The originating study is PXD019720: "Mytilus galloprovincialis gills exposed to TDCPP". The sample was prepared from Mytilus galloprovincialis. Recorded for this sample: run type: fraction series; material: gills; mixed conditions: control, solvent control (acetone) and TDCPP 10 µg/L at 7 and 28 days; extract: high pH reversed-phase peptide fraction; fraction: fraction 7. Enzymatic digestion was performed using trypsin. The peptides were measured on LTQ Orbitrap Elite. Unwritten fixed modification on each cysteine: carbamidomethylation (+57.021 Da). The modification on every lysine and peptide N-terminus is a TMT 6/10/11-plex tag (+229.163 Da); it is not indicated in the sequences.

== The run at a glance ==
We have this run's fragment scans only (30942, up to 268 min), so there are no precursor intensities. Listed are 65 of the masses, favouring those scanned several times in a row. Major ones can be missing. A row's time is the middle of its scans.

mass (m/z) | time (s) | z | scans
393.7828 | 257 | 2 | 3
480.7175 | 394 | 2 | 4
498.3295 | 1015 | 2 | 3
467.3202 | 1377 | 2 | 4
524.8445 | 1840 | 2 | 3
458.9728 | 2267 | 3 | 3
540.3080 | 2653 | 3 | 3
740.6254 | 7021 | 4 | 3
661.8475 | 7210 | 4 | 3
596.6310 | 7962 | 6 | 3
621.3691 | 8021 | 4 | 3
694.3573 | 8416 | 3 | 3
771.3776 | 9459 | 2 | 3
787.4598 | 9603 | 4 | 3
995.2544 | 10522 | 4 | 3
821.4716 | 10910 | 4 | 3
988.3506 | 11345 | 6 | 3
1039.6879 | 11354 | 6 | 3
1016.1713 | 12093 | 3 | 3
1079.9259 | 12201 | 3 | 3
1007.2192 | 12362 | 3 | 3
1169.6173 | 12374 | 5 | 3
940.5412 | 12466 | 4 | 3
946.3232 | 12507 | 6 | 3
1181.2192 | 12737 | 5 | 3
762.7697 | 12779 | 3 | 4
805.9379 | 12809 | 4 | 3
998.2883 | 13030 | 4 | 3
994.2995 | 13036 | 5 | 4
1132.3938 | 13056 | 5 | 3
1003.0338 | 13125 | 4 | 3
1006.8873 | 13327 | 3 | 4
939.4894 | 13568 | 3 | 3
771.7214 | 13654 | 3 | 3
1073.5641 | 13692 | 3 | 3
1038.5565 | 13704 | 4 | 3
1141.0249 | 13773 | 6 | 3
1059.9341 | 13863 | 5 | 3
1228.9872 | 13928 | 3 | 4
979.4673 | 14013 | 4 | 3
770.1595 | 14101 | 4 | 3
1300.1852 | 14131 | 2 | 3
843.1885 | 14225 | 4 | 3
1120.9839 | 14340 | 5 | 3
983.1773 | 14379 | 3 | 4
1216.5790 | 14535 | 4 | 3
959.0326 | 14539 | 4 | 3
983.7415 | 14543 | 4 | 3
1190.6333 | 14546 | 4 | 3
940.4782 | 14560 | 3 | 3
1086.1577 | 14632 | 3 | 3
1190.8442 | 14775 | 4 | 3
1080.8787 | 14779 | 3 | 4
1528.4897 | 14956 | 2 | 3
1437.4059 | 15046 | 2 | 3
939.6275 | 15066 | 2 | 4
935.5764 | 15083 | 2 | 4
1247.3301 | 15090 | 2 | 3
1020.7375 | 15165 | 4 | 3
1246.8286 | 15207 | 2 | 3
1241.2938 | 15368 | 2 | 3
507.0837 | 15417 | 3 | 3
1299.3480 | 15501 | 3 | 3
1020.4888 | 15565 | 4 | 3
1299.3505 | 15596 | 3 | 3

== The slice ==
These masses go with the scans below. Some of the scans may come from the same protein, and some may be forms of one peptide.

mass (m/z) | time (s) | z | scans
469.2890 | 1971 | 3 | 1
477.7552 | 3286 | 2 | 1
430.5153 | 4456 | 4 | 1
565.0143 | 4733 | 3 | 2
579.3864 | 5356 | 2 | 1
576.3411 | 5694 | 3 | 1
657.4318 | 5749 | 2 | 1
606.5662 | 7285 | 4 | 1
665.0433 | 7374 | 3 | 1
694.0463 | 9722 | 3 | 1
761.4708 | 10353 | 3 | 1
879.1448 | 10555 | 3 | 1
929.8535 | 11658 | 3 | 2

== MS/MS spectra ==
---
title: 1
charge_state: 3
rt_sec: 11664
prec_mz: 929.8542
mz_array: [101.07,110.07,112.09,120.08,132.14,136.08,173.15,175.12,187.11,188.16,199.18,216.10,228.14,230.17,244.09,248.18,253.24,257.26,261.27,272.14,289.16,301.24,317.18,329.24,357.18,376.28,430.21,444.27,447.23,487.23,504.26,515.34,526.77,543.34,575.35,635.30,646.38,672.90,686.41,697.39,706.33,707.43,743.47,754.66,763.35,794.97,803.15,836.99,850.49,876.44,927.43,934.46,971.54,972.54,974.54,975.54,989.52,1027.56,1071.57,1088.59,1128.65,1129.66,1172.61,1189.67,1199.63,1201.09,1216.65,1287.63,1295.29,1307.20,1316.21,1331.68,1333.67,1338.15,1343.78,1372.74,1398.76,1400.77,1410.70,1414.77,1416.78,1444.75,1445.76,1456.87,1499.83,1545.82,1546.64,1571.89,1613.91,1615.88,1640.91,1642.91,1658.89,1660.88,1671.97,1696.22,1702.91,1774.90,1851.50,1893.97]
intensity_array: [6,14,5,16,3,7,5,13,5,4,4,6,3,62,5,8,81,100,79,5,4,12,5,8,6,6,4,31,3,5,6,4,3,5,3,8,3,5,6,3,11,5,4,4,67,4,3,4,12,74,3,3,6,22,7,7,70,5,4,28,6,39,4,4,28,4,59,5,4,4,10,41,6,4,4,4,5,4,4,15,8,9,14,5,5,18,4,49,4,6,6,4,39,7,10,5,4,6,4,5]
Annotated peaks:
175.12 y1
289.16 y2
447.23 y4
504.26 y5
635.30 y6
706.33 y7
763.35 y8
876.44 y9
989.52 y10
1088.59 y11
1216.65 y12
1331.68 y13
1444.75 y14
1545.82 y15
1658.89 y16
329.24 b1
444.27 b2
543.34 b3
1129.66 b6
1343.78 b8
1456.87 b9
1571.89 b10
850.49 b11^2
1307.20 b21^2
272.14 y2-17
430.21 y4-17
487.23 y5-17
1071.57 y11-17
1199.63 y12-17
1640.91 y16-18
301.24 a1
515.34 a3
216.10 int TN
228.14 int QV
244.09 int DQ
357.18 int IDQ
686.41 int DVKN
101.07 imm. Q
112.09 imm. R-17
230.17 intact tag
1445.76 y14 13C
Likeliest peptide: VDVKNDLTIDQVILGAMGGTNR (confidence 0.99)
From: Metalloendopeptidase (MGAL_10B038792, A0A8B6CNH6)

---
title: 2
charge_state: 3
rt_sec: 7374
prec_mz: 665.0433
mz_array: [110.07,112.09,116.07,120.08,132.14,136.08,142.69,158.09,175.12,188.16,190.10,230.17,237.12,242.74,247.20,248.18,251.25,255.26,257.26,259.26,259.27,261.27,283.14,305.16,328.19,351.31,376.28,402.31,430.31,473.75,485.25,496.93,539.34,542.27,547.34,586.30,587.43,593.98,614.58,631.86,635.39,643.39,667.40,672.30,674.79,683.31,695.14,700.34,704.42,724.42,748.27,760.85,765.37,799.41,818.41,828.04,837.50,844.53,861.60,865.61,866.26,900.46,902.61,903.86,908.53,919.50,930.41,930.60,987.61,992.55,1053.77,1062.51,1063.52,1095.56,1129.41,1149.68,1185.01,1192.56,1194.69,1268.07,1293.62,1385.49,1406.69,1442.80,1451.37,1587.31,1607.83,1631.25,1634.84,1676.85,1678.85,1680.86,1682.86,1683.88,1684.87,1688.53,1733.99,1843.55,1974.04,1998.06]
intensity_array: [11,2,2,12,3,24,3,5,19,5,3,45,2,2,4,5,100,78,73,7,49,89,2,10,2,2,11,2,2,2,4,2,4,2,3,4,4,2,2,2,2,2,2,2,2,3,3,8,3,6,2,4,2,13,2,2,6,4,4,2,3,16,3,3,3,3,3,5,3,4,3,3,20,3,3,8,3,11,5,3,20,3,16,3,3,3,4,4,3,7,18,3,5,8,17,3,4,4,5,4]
Annotated peaks:
175.12 y1
485.25 y3
586.30 y4
700.34 y5
799.41 y6
900.46 y7
1063.52 y8
1192.56 y9
1293.62 y10
1406.69 y11
587.43 b1
930.60 b4
547.34 b5^2
704.42 b8^2
158.09 y1-17
305.16 y2-17
683.31 y5-17
902.61 a4
112.09 imm. R-17
120.08 imm. F
136.08 imm. Y
230.17 intact tag
Likeliest peptide: KITEYTVNTYFR (confidence 0.99)
From: Coiled-coil domain-containing protein 189 (MGAL_10B004396, A0A8B6HFV4)

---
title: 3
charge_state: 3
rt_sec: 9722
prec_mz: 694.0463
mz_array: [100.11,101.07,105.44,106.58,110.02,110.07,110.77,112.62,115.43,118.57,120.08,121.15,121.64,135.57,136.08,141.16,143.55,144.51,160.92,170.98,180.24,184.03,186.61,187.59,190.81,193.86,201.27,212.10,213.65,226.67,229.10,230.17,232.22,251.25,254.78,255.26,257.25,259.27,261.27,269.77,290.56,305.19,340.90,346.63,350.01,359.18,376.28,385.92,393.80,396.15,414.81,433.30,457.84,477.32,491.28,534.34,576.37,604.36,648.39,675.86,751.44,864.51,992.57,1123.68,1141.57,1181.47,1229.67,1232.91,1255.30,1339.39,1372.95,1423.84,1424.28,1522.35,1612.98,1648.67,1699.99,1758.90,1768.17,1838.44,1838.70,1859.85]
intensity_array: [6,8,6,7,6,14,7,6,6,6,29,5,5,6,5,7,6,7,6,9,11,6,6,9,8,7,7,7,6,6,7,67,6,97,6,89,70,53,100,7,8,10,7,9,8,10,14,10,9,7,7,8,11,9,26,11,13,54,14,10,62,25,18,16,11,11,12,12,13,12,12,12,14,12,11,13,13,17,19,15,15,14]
Annotated peaks:
376.28 y1
477.32 y2
534.34 y3
648.39 y4
491.28 b2
604.36 b3
751.44 b4
864.51 b5
992.57 b6
576.37 a3
101.07 imm. Q
120.08 imm. F
230.17 intact tag
Likeliest peptide: FNLFLQNPNDNGTK (confidence 0.99)
From: CLIC N-terminal domain-containing protein (MGAL_10B092320A, A0A8B6C045)

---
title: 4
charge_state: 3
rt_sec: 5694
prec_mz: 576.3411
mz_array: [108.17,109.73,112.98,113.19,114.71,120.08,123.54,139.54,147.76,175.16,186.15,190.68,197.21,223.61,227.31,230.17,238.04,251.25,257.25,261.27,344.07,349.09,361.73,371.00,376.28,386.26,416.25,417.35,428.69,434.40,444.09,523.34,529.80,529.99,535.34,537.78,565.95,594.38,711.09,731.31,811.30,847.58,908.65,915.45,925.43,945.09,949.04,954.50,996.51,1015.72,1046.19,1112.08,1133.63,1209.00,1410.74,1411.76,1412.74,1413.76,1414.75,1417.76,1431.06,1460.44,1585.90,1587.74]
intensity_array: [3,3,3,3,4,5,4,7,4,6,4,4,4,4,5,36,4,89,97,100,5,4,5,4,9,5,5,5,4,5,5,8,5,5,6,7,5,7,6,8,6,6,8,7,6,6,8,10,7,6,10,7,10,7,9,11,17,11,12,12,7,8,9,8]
Annotated peaks:
376.28 y1
523.34 y2
594.38 y3
954.50 y7
416.25 b1
1133.63 b6
120.08 imm. F
230.17 intact tag
Likeliest peptide: WKGESSAFK (confidence 0.90)
From: Uncharacterized protein (MGAL_10B067292, A0A8B6BK61)

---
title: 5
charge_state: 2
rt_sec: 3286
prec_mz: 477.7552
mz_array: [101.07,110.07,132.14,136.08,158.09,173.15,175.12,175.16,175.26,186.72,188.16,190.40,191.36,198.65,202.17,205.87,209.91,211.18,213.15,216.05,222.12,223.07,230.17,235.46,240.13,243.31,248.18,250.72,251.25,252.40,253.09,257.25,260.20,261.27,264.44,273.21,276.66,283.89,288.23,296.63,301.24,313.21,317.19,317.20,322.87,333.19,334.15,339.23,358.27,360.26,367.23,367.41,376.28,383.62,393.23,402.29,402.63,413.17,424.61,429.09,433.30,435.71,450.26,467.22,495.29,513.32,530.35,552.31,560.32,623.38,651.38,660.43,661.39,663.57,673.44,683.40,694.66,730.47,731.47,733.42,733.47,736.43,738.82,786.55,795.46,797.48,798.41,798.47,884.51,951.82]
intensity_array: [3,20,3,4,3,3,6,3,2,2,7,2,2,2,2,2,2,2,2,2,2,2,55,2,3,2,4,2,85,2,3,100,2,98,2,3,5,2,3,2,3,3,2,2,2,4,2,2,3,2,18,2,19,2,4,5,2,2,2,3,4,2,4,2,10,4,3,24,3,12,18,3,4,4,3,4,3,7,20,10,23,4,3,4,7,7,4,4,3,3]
Annotated peaks: none made
Likeliest peptide: no confident match

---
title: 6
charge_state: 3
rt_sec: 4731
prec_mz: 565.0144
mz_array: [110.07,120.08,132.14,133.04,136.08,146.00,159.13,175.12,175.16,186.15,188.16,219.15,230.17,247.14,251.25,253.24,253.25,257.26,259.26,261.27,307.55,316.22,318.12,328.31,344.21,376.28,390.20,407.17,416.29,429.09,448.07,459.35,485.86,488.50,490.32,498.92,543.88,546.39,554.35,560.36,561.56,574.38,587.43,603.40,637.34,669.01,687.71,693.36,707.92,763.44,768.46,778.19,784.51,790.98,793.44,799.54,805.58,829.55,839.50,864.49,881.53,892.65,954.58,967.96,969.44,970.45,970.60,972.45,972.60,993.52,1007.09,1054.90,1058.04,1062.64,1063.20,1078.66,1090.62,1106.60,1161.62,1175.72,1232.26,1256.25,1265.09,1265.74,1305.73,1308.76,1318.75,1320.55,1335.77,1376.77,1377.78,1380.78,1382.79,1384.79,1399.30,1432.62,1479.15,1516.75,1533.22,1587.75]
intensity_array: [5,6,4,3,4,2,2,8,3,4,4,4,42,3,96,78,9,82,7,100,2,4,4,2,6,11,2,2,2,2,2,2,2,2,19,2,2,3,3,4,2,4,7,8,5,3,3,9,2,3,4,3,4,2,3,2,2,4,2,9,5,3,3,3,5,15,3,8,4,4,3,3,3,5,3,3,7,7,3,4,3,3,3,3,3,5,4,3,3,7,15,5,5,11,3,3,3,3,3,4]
Annotated peaks:
376.28 y1
490.32 y2
603.40 y3
763.44 y4
864.49 y5
993.52 y6
1106.60 y7
587.43 b1
829.55 b3
1090.62 b5
1062.64 a5
133.04 imm. C(cam)
230.17 intact tag
Likeliest peptide: KIETCINK (confidence 0.90)
From: Poly [ADP-ribose] polymerase (MGAL_10B064142, A0A8B6HEG2)

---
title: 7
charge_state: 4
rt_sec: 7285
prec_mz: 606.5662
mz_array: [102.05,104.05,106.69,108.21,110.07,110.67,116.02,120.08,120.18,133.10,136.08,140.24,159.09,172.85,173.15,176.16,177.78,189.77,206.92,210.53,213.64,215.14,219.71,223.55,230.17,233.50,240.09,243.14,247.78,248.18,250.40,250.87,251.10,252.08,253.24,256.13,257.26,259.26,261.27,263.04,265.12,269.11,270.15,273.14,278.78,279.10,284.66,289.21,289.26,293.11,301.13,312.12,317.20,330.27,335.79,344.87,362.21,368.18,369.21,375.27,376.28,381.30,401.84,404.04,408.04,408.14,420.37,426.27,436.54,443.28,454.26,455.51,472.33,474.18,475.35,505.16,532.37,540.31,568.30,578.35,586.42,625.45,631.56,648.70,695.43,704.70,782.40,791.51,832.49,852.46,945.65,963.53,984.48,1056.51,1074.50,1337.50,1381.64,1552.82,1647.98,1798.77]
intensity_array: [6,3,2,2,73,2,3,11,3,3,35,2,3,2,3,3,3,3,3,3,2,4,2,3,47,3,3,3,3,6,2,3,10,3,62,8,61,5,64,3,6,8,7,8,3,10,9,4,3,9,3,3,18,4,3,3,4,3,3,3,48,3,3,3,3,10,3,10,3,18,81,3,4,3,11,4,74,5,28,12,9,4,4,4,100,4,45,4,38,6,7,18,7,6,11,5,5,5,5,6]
Annotated peaks:
376.28 y1
475.35 y2
532.37 y3
695.43 y4
832.49 y5
963.53 y6
317.20 b1
454.26 b2
568.30 b3
284.66 b3^2
782.40 b5
1074.50 b7
289.21 a1
426.27 a2
540.31 a3
215.14 int EL-28
243.14 int EL
251.10 int DY-28
265.12 int YE-28
269.11 int MH
273.14 int HY-28
279.10 int DY
293.11 int YE
301.13 int HY
368.18 int VMH
408.14 int DYE
102.05 imm. E
104.05 imm. M
110.07 imm. H
136.08 imm. Y
230.17 intact tag
Likeliest peptide: SHNVDYELSSVMHYGVK (confidence 0.99)
From: Metalloendopeptidase (MGAL_10B038792, A0A8B6CNH6)

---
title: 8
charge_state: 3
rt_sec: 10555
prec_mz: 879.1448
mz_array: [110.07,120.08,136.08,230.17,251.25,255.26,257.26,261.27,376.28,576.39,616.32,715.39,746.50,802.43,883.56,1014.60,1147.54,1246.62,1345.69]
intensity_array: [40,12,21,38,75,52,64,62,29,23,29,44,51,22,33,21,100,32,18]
Annotated peaks:
376.28 y1
576.39 y3
746.50 y5
883.56 y6
1014.60 y7
616.32 b5
715.39 b6
802.43 b7
1147.54 b10
1246.62 b11
1345.69 b12
110.07 imm. H
136.08 imm. Y
230.17 intact tag
Likeliest peptide: GASGNVSTEDVVYLMHGLSIK (confidence 0.99)
From: hydroxymethylglutaryl-CoA lyase (MGAL_10B074837, A0A8B6BYN4)

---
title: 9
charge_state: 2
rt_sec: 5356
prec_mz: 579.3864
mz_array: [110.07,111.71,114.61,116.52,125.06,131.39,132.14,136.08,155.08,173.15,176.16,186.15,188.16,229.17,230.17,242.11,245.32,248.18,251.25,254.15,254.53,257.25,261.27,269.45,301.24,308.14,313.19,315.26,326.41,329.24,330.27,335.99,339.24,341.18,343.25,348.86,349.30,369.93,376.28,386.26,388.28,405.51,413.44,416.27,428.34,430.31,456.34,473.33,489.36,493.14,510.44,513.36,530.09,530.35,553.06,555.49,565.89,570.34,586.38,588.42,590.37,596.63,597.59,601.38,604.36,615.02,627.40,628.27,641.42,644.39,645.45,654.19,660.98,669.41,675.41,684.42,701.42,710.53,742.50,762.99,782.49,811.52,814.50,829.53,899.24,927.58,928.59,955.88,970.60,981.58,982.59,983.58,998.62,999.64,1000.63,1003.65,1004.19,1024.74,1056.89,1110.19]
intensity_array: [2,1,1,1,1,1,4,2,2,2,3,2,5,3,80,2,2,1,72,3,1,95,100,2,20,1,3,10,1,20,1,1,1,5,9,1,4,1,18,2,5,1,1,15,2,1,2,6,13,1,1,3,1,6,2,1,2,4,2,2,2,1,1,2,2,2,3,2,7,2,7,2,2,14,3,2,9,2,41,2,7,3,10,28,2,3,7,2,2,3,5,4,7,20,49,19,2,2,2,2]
Annotated peaks:
376.28 y1
489.36 y2
588.42 y3
645.45 y4
742.50 y5
829.53 y6
329.24 b1
416.27 b2
570.34 b4
669.41 b5
782.49 b6
811.52 y6-18
301.24 a1
388.28 a2
641.42 a5
242.11 int SPG
254.15 int PGV
341.18 int SPGV
230.17 intact tag
Likeliest peptide: VSPGVIK (confidence 0.99)
From: Nidogen (Entactin) (MGAL_10B003086, A0A8B6HLK7)

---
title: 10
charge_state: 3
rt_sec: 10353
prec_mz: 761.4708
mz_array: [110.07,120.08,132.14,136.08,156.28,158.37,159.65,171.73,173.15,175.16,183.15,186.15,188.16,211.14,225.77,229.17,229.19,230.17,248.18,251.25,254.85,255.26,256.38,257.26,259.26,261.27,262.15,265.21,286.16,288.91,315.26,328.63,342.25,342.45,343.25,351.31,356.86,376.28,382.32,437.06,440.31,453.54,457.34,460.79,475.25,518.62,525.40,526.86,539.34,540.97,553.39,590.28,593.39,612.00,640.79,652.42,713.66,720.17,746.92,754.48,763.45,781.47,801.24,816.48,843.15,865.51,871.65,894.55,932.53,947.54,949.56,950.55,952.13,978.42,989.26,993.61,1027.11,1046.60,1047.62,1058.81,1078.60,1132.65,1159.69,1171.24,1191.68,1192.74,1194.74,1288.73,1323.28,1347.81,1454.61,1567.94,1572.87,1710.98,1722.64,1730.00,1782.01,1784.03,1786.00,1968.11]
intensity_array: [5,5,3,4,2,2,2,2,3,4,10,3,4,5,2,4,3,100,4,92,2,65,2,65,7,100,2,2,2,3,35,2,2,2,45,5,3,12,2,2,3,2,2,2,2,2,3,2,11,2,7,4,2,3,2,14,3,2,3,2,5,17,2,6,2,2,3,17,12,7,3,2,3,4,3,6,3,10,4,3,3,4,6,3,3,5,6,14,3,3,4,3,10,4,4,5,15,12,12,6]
Annotated peaks:
376.28 y1
539.34 y2
652.42 y3
781.47 y4
894.55 y5
993.61 y6
1730.00 y10
865.51 y10^2
343.25 b1
440.31 b2
553.39 b3
932.53 b6
763.45 y4-18
315.26 a1
525.40 a3
475.25 int PIYT
590.28 int PIYTD
947.54 int PIYTDK
136.08 imm. Y
230.17 intact tag
Likeliest peptide: LPIYTDKVIELYK (confidence 0.99)
From: Myosin heavy chain (MGAL_10B091605, A0A8B6F4D6)

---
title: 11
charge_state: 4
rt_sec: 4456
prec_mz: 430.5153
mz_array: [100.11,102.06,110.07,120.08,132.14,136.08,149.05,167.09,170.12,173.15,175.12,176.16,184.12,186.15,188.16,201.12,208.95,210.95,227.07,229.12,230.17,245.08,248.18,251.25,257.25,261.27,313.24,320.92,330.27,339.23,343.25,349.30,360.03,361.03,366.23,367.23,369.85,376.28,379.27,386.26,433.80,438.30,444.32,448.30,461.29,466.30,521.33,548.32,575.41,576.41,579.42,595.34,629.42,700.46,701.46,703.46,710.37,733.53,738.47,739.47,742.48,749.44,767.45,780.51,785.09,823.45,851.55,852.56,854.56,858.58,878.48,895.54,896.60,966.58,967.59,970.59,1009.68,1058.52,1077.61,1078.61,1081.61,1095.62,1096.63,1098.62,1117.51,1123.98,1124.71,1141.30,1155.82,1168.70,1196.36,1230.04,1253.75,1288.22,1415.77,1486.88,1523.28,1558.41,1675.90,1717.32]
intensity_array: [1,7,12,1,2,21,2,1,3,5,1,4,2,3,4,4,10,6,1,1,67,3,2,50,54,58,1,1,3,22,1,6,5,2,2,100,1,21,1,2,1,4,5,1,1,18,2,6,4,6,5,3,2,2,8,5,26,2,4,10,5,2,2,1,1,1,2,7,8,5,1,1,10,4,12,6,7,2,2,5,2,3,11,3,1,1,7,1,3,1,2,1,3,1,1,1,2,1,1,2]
Annotated peaks:
376.28 y1
733.53 y2
896.60 y3
1009.68 y4
1124.71 y5
1253.75 y6
367.23 b1
184.12 b1^2
466.30 b2
595.34 b3
710.37 b4
823.45 b5
339.23 a1
438.30 a2
749.44 int DLYK
102.06 imm. E
110.07 imm. H
136.08 imm. Y
230.17 intact tag
Likeliest peptide: HVEDLYKK (confidence 0.99)
From: CLIC N-terminal domain-containing protein (MGAL_10B092320A, A0A8B6C045)

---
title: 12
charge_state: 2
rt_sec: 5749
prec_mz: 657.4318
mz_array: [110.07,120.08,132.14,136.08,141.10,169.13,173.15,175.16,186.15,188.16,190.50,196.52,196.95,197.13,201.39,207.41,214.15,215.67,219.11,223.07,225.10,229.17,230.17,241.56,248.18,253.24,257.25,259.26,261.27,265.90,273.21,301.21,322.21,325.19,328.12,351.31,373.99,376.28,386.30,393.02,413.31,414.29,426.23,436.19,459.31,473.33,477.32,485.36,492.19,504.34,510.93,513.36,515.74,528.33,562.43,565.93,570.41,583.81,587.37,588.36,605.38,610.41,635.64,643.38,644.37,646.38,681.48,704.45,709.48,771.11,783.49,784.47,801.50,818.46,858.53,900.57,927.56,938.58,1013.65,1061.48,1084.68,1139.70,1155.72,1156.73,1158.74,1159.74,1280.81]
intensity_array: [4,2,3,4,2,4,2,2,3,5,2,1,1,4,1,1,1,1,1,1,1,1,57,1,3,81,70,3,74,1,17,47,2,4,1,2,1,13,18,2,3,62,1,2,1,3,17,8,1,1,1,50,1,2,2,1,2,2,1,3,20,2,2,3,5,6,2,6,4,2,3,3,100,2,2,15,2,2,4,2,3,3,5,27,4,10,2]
Annotated peaks:
376.28 y1
477.32 y2
605.38 y3
704.45 y4
801.50 y5
900.57 y6
1013.65 y7
301.21 b1
414.29 b2
513.36 b3
610.41 b4
709.48 b5
938.58 b7
459.31 y2-18
587.37 y3-18
588.36 y3-17
783.49 y5-18
784.47 y5-17
273.21 a1
386.30 a2
485.36 a3
681.48 a5
169.13 int VP-28
197.13 int VP
325.19 int PVQ
426.23 int PVQT
230.17 intact tag
Likeliest peptide: AIVPVQTK (confidence 0.99)
From: hydroxymethylglutaryl-CoA lyase (MGAL_10B074837, A0A8B6BYN4)

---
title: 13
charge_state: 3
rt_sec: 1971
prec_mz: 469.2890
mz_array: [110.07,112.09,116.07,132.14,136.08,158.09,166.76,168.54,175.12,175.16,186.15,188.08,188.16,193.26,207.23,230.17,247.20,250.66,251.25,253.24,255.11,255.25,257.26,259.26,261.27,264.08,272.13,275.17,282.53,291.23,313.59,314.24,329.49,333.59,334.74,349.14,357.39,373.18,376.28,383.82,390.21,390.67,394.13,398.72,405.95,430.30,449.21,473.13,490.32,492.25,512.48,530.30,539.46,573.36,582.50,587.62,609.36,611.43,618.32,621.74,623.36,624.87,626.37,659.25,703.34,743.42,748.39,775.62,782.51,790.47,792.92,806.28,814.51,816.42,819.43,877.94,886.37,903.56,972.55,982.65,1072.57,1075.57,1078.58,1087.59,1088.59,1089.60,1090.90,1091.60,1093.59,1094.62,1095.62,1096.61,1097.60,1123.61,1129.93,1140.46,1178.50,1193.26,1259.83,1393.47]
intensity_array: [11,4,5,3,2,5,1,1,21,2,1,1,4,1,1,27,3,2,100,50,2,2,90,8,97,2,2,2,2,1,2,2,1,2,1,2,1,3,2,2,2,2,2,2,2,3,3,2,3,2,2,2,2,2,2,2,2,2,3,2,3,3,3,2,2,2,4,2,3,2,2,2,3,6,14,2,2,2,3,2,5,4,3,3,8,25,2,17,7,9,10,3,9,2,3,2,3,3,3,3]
Annotated peaks:
175.12 y1
390.21 y3
748.39 y7
819.43 y8
903.56 b5
158.09 y1-17
272.13 y2-17
373.18 y3-17
112.09 imm. R-17
230.17 intact tag
Likeliest peptide: KAGSTITNR (confidence 0.80)
From: Nuclear pore complex protein Nup210 (MGAL_10B008439, A0A8B6F7I0), if the peptide is right

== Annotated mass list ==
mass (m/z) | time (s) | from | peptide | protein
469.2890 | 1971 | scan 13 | KAGSTITNR (uncertain) | Nuclear pore complex protein Nup210 (A0A8B6F7I0), if the peptide is right
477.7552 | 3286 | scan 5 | not assigned | -
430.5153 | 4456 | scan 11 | HVEDLYKK | CLIC N-terminal domain-containing protein (A0A8B6C045)
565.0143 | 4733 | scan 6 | KIETCINK | Poly [ADP-ribose] polymerase (A0A8B6HEG2)
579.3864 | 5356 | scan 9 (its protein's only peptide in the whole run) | VSPGVIK | Nidogen (Entactin) (A0A8B6HLK7) (rests on one peptide)
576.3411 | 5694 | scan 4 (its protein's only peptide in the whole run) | WKGESSAFK | Uncharacterized protein (A0A8B6BK61) (rests on one peptide)
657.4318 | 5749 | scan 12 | AIVPVQTK | hydroxymethylglutaryl-CoA lyase (A0A8B6BYN4)
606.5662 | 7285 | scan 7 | SHNVDYELSSVMHYGVK | Metalloendopeptidase (A0A8B6CNH6)
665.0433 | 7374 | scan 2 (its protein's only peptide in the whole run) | KITEYTVNTYFR | Coiled-coil domain-containing protein 189 (A0A8B6HFV4) (rests on one peptide)
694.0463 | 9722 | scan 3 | FNLFLQNPNDNGTK | CLIC N-terminal domain-containing protein (A0A8B6C045)
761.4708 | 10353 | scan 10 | LPIYTDKVIELYK | Myosin heavy chain (A0A8B6F4D6)
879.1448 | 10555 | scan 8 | GASGNVSTEDVVYLMHGLSIK | hydroxymethylglutaryl-CoA lyase (A0A8B6BYN4)
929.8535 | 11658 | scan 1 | VDVKNDLTIDQVILGAMGGTNR | Metalloendopeptidase (A0A8B6CNH6)

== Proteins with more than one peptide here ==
- Scans 1 and 7: 2 peptides of Metalloendopeptidase (MGAL_10B038792, A0A8B6CNH6). These scans cover residues 46-67 and 245-261 of its 665 residues.
- Scans 3 and 11: 2 peptides of CLIC N-terminal domain-containing protein (MGAL_10B092320A, A0A8B6C045). These scans cover residues 133-154 of its 278 residues.
- Scans 8 and 12: 2 peptides of hydroxymethylglutaryl-CoA lyase (MGAL_10B074837, A0A8B6BYN4). These scans cover residues 47-54 and 269-289 of its 324 residues.